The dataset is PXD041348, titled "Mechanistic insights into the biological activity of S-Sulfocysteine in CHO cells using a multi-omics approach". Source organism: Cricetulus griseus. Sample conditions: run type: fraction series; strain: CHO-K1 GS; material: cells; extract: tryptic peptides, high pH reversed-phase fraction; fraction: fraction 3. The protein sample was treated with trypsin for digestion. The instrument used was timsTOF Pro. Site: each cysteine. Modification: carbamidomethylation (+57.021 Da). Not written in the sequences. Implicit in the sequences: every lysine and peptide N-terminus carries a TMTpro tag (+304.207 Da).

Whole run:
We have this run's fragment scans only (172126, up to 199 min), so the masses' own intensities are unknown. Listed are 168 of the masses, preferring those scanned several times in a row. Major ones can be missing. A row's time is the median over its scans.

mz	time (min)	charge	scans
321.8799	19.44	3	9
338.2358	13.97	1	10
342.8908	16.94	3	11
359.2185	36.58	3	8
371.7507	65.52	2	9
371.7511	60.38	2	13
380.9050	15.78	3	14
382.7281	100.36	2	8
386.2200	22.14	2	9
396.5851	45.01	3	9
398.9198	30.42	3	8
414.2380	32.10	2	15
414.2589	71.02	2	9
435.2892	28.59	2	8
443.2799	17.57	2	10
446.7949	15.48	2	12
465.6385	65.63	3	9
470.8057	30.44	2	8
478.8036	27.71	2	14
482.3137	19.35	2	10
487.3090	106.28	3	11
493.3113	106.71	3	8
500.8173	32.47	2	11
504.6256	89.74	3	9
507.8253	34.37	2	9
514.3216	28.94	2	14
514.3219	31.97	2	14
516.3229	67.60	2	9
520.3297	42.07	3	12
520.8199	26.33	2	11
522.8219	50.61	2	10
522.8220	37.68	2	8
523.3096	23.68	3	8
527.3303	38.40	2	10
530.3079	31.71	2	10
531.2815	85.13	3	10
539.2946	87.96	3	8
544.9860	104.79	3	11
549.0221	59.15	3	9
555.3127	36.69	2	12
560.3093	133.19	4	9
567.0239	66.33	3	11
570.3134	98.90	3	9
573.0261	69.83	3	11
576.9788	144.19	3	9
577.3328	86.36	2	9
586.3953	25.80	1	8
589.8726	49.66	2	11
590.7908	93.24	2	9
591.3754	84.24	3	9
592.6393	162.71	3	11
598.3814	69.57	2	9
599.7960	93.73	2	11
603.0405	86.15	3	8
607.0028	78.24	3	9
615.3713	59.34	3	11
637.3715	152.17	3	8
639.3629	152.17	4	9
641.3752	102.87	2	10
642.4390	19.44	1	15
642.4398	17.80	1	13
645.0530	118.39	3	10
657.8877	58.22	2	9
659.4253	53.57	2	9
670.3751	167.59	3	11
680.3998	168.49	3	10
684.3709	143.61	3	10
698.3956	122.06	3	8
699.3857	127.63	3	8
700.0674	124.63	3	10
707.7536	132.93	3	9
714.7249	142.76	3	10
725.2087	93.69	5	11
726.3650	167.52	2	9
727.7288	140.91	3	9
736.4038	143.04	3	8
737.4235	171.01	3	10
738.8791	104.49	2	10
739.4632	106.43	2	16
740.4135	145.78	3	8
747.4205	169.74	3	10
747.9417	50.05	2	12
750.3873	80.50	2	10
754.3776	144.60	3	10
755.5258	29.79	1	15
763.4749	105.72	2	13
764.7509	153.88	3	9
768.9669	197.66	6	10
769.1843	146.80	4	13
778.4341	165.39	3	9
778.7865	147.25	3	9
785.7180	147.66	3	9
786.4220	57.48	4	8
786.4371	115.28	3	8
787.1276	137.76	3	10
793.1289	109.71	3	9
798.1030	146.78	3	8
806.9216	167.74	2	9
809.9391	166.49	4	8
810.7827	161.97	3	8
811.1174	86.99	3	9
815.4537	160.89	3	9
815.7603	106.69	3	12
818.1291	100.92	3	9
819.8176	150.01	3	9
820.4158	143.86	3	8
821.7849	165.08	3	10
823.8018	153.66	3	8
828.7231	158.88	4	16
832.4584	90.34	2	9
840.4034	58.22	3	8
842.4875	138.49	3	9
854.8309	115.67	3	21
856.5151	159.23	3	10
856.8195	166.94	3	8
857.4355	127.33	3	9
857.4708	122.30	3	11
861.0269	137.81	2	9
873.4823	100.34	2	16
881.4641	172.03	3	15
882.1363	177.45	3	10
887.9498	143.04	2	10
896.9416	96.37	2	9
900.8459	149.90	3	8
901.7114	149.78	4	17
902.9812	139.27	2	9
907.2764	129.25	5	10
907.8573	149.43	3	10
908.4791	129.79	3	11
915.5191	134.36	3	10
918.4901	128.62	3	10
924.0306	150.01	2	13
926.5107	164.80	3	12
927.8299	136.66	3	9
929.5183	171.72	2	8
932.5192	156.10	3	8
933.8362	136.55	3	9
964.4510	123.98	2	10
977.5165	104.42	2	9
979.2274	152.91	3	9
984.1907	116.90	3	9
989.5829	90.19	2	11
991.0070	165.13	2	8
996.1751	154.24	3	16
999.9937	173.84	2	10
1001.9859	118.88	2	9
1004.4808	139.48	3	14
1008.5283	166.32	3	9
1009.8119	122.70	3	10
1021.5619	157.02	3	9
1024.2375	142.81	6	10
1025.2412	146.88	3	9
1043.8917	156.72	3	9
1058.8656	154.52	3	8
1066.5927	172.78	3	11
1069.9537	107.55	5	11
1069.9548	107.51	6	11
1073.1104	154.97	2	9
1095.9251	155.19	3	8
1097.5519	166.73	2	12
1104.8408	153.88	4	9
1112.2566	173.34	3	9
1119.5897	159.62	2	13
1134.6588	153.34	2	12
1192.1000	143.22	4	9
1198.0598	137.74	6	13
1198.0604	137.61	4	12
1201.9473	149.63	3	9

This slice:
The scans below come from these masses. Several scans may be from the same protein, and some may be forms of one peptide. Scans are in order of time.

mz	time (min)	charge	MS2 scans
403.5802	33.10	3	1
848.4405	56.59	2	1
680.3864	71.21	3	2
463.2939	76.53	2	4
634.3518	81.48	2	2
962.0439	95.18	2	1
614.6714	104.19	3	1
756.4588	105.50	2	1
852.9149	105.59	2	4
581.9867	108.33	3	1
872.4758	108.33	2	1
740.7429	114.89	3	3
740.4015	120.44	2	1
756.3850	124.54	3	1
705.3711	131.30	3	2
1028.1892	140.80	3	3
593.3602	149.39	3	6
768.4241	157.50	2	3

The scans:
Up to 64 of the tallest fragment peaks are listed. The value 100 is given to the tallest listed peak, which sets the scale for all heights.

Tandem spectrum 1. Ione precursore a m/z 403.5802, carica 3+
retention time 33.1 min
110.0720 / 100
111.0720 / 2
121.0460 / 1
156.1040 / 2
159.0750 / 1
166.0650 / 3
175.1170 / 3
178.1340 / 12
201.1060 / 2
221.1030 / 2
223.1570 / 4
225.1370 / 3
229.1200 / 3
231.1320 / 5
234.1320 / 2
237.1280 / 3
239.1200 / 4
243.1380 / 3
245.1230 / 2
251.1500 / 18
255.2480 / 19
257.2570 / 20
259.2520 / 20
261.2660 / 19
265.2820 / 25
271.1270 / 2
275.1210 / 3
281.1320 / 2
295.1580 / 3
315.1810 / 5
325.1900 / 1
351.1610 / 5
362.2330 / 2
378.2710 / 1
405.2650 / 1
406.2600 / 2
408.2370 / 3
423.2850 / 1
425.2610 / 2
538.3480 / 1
Best hit: TQHLHLR
Est. probability: 90%
Lower-ranked matches: none
Marked peaks:
110.0720,Imm-H
175.1170,y1
378.2710,a1
406.2600,b1
408.2370,y3-NH3
425.2610,y3
538.3480,y4

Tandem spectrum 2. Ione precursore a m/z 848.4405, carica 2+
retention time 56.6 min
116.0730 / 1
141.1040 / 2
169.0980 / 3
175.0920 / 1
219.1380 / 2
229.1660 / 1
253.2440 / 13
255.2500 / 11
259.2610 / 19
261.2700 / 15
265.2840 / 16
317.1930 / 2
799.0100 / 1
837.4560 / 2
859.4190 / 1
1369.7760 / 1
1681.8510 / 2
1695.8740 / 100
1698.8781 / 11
Best hit: HCWAPAPAPASAR
Est. probability: 60%
Lower-ranked matches: none
Marked peaks:
837.4560,y9
859.4190,b4
1695.8740,precursor

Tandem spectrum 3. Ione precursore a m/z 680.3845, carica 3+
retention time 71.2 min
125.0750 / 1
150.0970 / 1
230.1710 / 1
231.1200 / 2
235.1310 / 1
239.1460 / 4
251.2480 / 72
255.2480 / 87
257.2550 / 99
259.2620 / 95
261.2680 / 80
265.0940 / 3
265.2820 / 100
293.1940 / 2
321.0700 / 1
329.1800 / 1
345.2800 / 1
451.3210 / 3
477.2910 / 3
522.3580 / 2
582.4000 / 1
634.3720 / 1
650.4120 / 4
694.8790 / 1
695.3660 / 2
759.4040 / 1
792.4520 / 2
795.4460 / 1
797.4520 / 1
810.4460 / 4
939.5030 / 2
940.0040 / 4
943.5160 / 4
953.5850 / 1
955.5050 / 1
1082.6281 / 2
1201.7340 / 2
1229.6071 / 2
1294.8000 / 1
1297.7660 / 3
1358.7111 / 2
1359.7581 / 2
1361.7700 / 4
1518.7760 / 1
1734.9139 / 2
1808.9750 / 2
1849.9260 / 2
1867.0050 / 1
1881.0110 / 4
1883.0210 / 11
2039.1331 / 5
Best hit: KTDEFCQAK
Est. probability: 90%
Lower-ranked matches: none
Marked peaks:
451.3210,y1
477.2910,b3^2+
522.3580,y2
650.4120,y3
695.3660,b6^2+
759.4040,b7^2+
810.4460,y4
953.5850,b3
1082.6281,b4
2039.1331,precursor

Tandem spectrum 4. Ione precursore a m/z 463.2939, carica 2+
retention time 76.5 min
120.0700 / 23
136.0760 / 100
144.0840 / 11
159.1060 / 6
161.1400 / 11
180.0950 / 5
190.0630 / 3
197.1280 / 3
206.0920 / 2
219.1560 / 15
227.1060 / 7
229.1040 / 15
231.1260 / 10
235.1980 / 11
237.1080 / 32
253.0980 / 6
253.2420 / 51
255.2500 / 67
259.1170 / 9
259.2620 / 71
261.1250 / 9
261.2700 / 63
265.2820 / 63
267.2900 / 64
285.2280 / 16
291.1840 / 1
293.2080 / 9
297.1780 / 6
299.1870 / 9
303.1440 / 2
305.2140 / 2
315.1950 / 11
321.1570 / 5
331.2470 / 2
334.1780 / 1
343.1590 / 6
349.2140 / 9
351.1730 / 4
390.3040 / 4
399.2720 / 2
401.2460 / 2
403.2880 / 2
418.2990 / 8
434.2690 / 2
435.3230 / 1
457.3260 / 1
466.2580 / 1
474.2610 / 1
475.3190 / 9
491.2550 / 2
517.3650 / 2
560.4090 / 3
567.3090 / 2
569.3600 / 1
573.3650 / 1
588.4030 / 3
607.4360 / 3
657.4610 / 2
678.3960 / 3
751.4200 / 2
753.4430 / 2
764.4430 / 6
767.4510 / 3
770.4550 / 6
Best hit: not identified

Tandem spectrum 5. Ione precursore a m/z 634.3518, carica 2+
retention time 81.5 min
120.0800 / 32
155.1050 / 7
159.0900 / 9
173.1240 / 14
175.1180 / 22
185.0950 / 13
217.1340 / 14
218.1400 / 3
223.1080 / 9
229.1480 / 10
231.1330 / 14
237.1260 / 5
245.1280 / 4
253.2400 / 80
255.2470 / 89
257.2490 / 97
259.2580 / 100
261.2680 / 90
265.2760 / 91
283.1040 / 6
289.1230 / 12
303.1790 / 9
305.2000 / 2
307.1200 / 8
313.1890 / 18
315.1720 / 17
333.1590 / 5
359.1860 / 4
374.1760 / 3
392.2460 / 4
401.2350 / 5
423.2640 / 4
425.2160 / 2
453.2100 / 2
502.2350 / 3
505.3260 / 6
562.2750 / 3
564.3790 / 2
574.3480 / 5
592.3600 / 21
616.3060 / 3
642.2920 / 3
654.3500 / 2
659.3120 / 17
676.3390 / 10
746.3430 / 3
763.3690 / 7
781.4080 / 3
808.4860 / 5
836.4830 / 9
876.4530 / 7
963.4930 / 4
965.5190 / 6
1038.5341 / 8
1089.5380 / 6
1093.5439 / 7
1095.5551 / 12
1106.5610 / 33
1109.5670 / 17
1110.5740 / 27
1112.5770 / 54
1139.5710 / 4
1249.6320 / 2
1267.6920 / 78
Best hit: SLSPFEQR
Est. probability: 80%
Lower-ranked matches: none
Marked peaks:
120.0800,Imm-F
175.1180,y1
303.1790,y2
392.2460,b1
505.3260,b2
574.3480,b3-H2O
592.3600,b3
659.3120,y5-NH3
676.3390,y5
746.3430,y6-NH3
763.3690,y6
808.4860,a5
836.4830,b5
876.4530,y7
965.5190,b6
1267.6920,precursor

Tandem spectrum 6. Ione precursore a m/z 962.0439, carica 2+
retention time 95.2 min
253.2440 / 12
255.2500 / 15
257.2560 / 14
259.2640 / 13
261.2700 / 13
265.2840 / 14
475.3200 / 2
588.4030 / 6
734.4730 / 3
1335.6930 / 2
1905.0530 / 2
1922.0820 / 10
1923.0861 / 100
Best hit: AVLPCQDTPSVK
Est. probability: 90%
Lower-ranked matches: none
Marked peaks:
475.3200,b2
588.4030,b3
734.4730,y4
1335.6930,y9
1923.0861,precursor

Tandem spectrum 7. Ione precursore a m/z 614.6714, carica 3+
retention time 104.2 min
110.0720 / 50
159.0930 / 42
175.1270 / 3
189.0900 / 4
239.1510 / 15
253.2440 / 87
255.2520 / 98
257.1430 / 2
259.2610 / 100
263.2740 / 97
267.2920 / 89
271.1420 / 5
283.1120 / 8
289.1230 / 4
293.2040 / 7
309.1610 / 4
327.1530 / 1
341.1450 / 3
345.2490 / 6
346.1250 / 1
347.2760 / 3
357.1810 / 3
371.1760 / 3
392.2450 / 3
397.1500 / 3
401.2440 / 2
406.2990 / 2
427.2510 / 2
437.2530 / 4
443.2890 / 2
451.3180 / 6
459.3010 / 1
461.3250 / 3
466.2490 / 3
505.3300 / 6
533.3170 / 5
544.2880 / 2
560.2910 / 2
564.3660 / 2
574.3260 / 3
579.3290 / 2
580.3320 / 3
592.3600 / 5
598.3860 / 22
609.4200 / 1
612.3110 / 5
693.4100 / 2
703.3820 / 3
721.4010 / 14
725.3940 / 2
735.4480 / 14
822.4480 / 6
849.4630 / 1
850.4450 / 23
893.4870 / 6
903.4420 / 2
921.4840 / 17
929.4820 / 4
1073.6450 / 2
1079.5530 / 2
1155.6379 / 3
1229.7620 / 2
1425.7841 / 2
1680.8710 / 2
Best hit: SLSEEAWHFK
Est. probability: 99%
Lower-ranked matches: none
Marked peaks:
110.0720,Imm-H
159.0930,Imm-W
346.1250,internal SEE
392.2450,b1
451.3180,y1
505.3300,b2
564.3660,a3
592.3600,b3
598.3860,y2
693.4100,a4
721.4010,b4
735.4480,y3
822.4480,a5
850.4450,b5
893.4870,a6
921.4840,b6

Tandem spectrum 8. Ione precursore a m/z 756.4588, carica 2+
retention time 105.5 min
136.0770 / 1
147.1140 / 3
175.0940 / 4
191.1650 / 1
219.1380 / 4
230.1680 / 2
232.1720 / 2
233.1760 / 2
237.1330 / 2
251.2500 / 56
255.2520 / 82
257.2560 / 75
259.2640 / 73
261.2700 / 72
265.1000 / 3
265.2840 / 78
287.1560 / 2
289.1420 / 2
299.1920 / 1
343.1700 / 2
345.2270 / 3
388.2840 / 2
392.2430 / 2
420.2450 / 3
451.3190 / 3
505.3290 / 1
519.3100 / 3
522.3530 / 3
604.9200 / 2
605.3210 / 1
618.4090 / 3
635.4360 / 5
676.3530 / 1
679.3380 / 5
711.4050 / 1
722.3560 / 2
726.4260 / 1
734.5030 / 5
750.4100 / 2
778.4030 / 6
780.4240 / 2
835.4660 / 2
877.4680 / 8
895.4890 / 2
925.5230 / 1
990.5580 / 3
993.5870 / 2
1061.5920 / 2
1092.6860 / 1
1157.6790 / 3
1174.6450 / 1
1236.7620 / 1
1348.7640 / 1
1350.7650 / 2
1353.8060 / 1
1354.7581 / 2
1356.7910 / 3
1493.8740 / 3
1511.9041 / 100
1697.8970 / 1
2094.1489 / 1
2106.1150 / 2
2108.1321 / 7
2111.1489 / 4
Best hit: DVCVVLAK
Est. probability: 90%
Lower-ranked matches: none
Marked peaks:
392.2430,a1
420.2450,b1
451.3190,y1
505.3290,y2-NH3
519.3100,b2
522.3530,y2
618.4090,y3-NH3
635.4360,y3
679.3380,b3
734.5030,y4
750.4100,a4
778.4030,b4
877.4680,b5
990.5580,b6
1061.5920,b7
1092.6860,y7
1511.9041,precursor

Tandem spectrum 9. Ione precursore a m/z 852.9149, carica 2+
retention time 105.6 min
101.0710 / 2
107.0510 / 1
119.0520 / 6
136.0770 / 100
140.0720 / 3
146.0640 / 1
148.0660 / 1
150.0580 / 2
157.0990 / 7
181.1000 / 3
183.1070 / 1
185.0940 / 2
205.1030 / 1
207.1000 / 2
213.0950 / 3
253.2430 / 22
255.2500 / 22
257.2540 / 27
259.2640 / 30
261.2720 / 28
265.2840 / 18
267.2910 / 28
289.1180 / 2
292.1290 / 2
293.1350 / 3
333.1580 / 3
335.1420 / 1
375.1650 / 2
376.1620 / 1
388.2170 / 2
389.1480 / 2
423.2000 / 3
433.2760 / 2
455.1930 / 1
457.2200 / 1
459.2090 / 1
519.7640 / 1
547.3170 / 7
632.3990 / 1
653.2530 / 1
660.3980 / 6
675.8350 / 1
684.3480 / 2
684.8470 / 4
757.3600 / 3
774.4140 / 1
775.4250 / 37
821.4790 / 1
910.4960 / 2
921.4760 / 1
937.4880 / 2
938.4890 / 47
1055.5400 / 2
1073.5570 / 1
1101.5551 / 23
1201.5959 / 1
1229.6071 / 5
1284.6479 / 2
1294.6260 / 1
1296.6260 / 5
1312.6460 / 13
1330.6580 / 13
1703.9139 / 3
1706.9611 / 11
Best hit: unidentified

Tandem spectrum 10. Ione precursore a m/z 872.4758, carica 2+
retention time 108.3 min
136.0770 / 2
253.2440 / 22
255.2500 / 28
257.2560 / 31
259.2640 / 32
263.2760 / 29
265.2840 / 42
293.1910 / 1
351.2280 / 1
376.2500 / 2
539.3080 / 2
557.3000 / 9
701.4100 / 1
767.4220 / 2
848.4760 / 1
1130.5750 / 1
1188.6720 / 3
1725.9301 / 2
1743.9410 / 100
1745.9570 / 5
Best hit: AYVEEFSYK
Est. probability: 90%
Lower-ranked matches: none
Marked peaks:
136.0770,Imm-Y
376.2500,b1
539.3080,b2
701.4100,y3
767.4220,b4
848.4760,y4
1130.5750,b7
1743.9410,precursor

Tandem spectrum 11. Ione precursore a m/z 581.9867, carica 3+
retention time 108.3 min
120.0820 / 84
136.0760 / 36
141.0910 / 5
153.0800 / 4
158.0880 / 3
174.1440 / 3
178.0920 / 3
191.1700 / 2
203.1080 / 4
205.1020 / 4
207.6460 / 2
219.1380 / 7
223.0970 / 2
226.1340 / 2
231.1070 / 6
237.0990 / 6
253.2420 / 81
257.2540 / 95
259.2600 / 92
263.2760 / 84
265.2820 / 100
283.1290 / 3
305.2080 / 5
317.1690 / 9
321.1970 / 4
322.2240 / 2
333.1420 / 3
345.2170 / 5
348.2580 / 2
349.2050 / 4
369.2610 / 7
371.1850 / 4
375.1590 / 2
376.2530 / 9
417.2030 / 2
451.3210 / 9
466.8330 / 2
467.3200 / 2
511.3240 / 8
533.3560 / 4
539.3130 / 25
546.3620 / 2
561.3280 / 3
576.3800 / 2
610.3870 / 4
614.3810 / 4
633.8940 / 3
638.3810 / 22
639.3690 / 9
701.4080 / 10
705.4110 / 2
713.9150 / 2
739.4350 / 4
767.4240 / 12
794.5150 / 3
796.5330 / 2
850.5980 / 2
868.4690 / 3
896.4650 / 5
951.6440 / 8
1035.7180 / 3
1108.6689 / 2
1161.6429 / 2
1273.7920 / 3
The same neutral mass as scan 10, at another charge and at about the same time. Shared peaks include that scan's b1, b2, b4 and y3.
Best hit: AYVEEFSYK
Est. probability: 99%
Lower-ranked matches: none
Marked peaks:
120.0820,Imm-F
136.0760,Imm-Y
348.2580,a1
376.2530,b1
451.3210,y1
539.3130,b2
610.3870,a3
614.3810,y2
638.3810,b3
701.4080,y3
767.4240,b4
868.4690,a5
896.4650,b5

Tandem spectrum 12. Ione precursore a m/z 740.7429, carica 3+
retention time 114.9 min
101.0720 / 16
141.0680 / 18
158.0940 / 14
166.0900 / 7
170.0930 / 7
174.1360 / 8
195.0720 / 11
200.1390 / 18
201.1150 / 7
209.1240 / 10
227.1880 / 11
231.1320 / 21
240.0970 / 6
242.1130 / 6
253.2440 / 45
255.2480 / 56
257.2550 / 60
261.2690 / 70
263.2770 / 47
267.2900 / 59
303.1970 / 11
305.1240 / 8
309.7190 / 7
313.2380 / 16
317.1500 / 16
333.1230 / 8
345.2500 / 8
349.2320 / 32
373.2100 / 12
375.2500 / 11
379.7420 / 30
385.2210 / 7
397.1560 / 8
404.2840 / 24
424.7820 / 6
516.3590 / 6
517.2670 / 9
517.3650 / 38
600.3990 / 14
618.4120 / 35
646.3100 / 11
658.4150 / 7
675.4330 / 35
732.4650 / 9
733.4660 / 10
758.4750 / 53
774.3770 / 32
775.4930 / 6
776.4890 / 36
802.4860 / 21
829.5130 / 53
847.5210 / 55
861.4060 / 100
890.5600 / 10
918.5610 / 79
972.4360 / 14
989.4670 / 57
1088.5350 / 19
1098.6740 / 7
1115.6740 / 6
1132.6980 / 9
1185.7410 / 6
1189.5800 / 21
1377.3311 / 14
Best hit: VLTGTAALTVQSQEDNLR
Est. probability: 99%
Lower-ranked matches: none
Marked peaks:
101.0720,Imm-Q
158.0940,y1-NH3
373.2100,internal LTGT
385.2210,y3-NH3
404.2840,b1
517.2670,y4
517.3650,b2
600.3990,b3-H2O
618.4120,b3
646.3100,y5
675.4330,b4
758.4750,b5-H2O
774.3770,y6
776.4890,b5
829.5130,b6-H2O
847.5210,b6
861.4060,y7
890.5600,a7
918.5610,b7
972.4360,y8-NH3
989.4670,y8
1088.5350,y9
1132.6980,b9
1189.5800,y10

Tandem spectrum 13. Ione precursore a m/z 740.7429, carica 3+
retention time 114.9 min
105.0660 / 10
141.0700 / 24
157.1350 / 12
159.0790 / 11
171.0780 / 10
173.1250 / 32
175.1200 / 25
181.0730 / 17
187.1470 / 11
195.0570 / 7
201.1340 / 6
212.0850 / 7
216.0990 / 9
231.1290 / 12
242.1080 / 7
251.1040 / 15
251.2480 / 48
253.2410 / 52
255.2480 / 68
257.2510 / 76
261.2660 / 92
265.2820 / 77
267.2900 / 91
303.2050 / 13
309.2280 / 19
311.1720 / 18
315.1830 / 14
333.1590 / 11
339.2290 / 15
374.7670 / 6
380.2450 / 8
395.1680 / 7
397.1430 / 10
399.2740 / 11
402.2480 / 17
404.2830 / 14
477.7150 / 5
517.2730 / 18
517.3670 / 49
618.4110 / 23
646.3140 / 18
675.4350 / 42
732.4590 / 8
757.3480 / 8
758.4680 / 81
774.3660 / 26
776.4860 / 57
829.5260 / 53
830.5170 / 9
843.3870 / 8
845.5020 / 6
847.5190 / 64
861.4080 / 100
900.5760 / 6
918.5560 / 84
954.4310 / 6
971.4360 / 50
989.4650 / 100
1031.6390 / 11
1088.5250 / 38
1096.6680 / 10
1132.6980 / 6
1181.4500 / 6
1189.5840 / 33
Same precursor as scan 12 and at about the same time. Recurring here: scan 12's b9, y4, y5, y6, y7, y8, y9 and y10.
Best hit: VLTGTAALTVQSQEDNLR
Est. probability: 99%
Lower-ranked matches: none
Marked peaks:
175.1200,y1
216.0990,internal QS
402.2480,y3
404.2830,b1
517.2730,y4
517.3670,b2
618.4110,b3
646.3140,y5
675.4350,b4
757.3480,y6-NH3
758.4680,b5-H2O
774.3660,y6
776.4860,b5
843.3870,y7-H2O
847.5190,b6
861.4080,y7
918.5560,b7
989.4650,y8
1031.6390,b8
1088.5250,y9
1132.6980,b9
1189.5840,y10

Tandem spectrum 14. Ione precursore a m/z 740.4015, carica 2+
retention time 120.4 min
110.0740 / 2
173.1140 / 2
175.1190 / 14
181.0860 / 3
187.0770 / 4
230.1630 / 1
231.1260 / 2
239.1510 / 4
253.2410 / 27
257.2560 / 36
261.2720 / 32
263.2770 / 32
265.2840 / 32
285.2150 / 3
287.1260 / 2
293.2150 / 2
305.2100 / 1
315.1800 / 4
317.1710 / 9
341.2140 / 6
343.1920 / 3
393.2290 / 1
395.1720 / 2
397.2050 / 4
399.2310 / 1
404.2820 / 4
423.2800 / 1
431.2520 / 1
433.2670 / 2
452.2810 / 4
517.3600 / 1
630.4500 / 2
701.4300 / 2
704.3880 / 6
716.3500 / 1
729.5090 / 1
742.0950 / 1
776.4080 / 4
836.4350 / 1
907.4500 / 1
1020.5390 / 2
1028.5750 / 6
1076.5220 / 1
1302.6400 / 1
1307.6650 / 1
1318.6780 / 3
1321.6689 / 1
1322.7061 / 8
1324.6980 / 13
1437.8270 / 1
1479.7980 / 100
Best hit: VAGEDMLVWR
Est. probability: 90%
Lower-ranked matches: none
Marked peaks:
175.1190,y1
404.2820,b1
704.3880,y5
776.4080,b5
907.4500,b6
1020.5390,b7
1076.5220,y9
1479.7980,precursor

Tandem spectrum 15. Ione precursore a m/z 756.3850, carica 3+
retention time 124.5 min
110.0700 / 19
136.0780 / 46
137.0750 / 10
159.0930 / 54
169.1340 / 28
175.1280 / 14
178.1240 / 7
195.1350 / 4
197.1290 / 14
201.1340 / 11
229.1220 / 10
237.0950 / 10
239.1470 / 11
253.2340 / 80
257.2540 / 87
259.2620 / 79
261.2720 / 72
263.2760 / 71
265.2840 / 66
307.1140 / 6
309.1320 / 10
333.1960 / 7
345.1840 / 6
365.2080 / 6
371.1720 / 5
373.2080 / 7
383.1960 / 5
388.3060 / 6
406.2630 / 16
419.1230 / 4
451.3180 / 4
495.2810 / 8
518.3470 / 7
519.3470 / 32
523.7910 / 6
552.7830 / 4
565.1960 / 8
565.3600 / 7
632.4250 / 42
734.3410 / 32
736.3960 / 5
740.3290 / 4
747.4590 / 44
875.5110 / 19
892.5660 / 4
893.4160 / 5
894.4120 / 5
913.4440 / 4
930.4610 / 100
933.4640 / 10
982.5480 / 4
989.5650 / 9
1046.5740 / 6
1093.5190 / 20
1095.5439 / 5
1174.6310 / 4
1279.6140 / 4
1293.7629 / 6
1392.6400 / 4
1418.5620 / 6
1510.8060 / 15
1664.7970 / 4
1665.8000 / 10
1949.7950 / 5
Best hit: TLLDQNGQYPVWMNQR
Est. probability: 99%
Lower-ranked matches: none
Marked peaks:
136.0780,Imm-Y
159.0930,Imm-W
406.2630,b1
519.3470,b2
632.4250,b3
734.3410,y5
747.4590,b4
875.5110,b5
913.4440,y7-NH3
930.4610,y7
989.5650,b6
1046.5740,b7
1093.5190,y8
1174.6310,b8
1392.6400,y11

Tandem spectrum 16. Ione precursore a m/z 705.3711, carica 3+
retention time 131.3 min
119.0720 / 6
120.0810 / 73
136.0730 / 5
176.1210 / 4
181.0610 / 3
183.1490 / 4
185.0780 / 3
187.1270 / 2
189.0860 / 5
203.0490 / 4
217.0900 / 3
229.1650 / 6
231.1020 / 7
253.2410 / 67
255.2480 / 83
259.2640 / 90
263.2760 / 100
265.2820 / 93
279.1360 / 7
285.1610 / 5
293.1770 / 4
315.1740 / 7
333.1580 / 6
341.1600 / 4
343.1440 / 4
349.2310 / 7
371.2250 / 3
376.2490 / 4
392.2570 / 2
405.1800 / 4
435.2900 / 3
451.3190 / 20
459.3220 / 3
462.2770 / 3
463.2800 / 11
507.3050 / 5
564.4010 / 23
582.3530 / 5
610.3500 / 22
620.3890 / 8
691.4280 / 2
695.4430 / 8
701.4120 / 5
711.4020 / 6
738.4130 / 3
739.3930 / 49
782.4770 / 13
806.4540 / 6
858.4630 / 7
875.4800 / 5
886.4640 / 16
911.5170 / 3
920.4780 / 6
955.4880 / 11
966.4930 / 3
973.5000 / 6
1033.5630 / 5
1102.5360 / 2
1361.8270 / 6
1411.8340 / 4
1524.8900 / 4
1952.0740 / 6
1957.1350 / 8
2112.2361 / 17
Best hit: SAFEFSETESMLK
Est. probability: 99%
Lower-ranked matches: none
Marked peaks:
120.0810,Imm-F
435.2900,a2
451.3190,y1
463.2800,b2
564.4010,y2
582.3530,a3
610.3500,b3
695.4430,y3
711.4020,a4
739.3930,b4
782.4770,y4
858.4630,a5
886.4640,b5
911.5170,y5
955.4880,b6-H2O
973.5000,b6
1102.5360,b7

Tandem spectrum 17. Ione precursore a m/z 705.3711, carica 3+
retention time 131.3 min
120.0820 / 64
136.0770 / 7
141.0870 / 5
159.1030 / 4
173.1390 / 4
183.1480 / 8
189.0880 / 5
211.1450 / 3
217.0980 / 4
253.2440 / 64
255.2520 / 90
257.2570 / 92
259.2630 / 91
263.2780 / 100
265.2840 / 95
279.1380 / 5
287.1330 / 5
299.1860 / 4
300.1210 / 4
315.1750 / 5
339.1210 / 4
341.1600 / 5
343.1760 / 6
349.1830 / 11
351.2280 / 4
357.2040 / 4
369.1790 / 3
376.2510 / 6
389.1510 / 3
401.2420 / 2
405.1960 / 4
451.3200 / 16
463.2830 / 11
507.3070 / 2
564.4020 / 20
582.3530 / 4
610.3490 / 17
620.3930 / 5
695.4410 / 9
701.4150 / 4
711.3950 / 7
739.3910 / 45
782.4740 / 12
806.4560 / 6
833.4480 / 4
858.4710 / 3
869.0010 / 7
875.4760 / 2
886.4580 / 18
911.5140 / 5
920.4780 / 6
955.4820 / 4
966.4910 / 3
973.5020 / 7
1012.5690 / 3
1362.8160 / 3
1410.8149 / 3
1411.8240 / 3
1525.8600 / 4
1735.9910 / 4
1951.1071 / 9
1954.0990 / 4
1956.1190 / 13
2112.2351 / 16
The same precursor as scan 16 and at about the same time. Shared peaks include that scan's b4, b5, b6, y1, y2, y3, y4 and y5.
Best hit: SAFEFSETESMLK
Est. probability: 98%
Lower-ranked matches: none
Marked peaks:
120.0820,Imm-F
451.3200,y1
463.2830,b2
564.4020,y2
582.3530,a3
610.3490,b3
695.4410,y3
711.3950,a4
739.3910,b4
782.4740,y4
858.4710,a5
886.4580,b5
911.5140,y5
955.4820,b6-H2O
973.5020,b6
1012.5690,y6

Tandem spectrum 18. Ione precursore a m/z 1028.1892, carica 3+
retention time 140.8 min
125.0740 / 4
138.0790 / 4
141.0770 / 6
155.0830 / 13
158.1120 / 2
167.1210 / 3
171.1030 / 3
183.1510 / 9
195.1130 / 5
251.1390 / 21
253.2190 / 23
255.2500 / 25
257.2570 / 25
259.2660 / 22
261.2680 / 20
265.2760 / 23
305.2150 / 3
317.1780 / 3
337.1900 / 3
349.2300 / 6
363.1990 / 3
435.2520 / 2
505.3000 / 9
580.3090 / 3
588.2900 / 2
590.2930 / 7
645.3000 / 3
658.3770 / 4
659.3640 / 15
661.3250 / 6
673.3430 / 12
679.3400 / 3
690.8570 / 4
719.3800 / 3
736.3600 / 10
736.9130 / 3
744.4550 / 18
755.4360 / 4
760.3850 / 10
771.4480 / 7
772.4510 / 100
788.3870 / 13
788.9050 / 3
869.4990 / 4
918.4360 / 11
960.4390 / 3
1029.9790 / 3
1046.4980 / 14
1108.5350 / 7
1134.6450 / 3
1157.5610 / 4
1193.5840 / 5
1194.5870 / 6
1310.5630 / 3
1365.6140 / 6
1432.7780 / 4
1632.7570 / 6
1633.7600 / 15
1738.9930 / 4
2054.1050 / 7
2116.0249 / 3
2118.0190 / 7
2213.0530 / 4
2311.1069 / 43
Best hit: AEPGLPPPASGTAGPLGDFGASASPWAGSR
Est. probability: 90%
Lower-ranked matches: none
Marked peaks:
155.0830,internal PG
195.1130,internal PP
305.2150,tag ion
363.1990,internal PPPA
505.3000,b2
588.2900,y12-H2O^2+
659.3640,b4
673.3430,y6
744.4550,a5
760.3850,y7
772.4510,b5
788.3870,y16^2+
869.4990,b6
918.4360,y9
1046.4980,y11
1134.6450,b9
1193.5840,y12
1194.5870,y12 iso1
1365.6140,y14
1432.7780,b13-H2O
1632.7570,y17
2311.1069,y25

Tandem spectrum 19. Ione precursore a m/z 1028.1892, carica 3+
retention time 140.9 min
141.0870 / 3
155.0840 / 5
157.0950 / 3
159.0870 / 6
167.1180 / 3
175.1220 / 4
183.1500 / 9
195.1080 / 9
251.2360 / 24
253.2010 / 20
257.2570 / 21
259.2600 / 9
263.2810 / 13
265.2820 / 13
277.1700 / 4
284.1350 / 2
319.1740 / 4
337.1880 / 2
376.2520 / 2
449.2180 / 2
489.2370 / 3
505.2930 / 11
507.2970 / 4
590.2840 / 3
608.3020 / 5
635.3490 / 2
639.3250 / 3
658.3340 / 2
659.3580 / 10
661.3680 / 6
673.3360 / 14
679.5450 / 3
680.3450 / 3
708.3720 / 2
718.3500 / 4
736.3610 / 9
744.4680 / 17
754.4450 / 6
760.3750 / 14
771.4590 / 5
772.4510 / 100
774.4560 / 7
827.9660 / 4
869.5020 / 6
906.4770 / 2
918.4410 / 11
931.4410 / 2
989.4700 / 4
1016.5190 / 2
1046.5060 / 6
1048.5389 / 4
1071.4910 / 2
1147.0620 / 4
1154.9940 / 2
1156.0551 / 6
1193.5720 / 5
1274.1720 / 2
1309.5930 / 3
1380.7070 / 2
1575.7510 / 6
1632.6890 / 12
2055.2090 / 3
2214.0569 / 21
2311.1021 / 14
Same precursor as scan 18 and at about the same time. Shared peaks include that scan's b5, b6, y6, y7, y9, y11, y12 and y25.
Best hit: AEPGLPPPASGTAGPLGDFGASASPWAGSR
Est. probability: 99%
Lower-ranked matches: none
Marked peaks:
175.1220,y1
319.1740,y3
376.2520,b1
505.2930,b2
659.3580,b4
673.3360,y6
754.4450,b5-H2O
760.3750,y7
772.4510,b5
869.5020,b6
918.4410,y9
931.4410,y20^2+
989.4700,y10
1046.5060,y11
1147.0620,y25-H2O^2+
1156.0551,y25^2+
1193.5720,y12
1575.7510,y16
2214.0569,y24
2311.1021,y25

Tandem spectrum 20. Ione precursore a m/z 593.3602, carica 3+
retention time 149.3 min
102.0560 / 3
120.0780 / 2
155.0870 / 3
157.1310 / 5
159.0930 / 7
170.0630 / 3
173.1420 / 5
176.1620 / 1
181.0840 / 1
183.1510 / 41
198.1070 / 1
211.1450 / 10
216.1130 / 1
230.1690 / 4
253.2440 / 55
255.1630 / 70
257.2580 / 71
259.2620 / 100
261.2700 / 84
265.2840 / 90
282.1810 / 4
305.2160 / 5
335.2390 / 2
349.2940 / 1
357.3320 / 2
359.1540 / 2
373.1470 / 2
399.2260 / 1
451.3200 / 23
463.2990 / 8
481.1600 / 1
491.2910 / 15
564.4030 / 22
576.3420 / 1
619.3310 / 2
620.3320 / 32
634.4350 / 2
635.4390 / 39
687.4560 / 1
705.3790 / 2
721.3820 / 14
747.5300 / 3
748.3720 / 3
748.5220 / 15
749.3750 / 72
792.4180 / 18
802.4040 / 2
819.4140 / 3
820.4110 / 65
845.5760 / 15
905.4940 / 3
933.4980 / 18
Best hit: WEEAIPLALK
Est. probability: 99%
Lower-ranked matches: none
Marked peaks:
102.0560,Imm-E
159.0930,Imm-W
282.1810,internal AIP
305.2160,tag ion
451.3200,y1
463.2990,a1
491.2910,b1
564.4030,y2
620.3320,b2
635.4390,y3
721.3820,a3
748.5220,y4
749.3750,b3
792.4180,a4
802.4040,b4-H2O
820.4110,b4
845.5760,y5
933.4980,b5

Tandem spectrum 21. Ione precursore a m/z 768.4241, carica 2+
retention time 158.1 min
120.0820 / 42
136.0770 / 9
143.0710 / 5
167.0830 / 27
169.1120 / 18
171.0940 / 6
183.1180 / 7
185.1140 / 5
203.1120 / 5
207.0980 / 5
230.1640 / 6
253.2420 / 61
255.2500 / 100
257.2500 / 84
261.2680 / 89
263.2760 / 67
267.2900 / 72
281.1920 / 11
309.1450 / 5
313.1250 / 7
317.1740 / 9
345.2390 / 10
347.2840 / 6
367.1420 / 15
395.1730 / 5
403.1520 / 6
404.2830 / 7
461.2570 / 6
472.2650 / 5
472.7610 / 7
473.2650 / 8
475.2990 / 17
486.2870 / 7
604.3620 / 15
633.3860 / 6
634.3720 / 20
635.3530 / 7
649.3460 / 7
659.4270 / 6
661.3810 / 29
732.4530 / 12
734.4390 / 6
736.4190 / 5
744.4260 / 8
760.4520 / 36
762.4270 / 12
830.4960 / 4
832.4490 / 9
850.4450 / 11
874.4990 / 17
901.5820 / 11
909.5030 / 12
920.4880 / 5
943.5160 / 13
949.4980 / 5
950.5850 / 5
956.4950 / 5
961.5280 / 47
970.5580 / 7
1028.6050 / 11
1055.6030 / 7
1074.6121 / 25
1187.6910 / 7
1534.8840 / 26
Best hit: VAEGVNSLLQMA
Est. probability: 99%
Lower-ranked matches: none
Marked peaks:
404.2830,b1
604.3620,b3
633.3860,a4
661.3810,b4
732.4530,a5
760.4520,b5
874.4990,b6
943.5160,b7-H2O
961.5280,b7
1074.6121,b8
1187.6910,b9

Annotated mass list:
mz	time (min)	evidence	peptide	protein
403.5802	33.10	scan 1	TQHLHLR	Lta4h
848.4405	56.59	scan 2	HCWAPAPAPASAR (uncertain)	LEM domain-containing protein 2 (A0A8C2LR99), if the peptide is right
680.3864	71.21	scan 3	KTDEFCQAK	LEM domain-containing protein 2 (A0A8C2LR99)
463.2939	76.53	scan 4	unassigned	-
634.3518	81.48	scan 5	SLSPFEQR (uncertain)	Cytochrome b-c1 complex subunit 8 (A0A3L7GN27), if the peptide is right
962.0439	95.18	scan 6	AVLPCQDTPSVK	Lta4h
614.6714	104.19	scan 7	SLSEEAWHFK	Ncam1
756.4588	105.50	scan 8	DVCVVLAK	RING finger protein 103 (G3HJK3)
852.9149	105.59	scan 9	unassigned	-
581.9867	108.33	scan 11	AYVEEFSYK	Lta4h
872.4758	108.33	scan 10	AYVEEFSYK	Lta4h
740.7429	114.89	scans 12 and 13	VLTGTAALTVQSQEDNLR	Lta4h
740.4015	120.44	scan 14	VAGEDMLVWR	LEM domain-containing protein 2 (A0A8C2LR99)
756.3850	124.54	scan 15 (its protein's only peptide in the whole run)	TLLDQNGQYPVWMNQR	Llph (rests on one peptide)
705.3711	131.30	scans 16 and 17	SAFEFSETESMLK	Lta4h
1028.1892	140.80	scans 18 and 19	AEPGLPPPASGTAGPLGDFGASASPWAGSR	LEM domain-containing protein 2 (A0A8C2LR99)
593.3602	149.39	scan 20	WEEAIPLALK	Lta4h
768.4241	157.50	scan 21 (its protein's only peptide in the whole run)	VAEGVNSLLQMA	Replication factor C subunit 2 (G3HLP3) (rests on one peptide)

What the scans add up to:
- Scans 1, 6, 10, 11, 12, 13, 16, 17 and 20: 6 peptides of Leukotriene A(4) hydrolase (Lta4h, A0A3L7IHY9). These scans cover residues 19-25, 34-51, 143-154, 231-243, 410-418 and 548-557 of its 611 residues.
- Scans 3, 14, 18 and 19: 3 peptides of LEM domain-containing protein 2 (A0A8C2LR99). These scans cover residues 79-108, 245-253 and 471-480 of its 492 residues. Scan 2 may belong here too.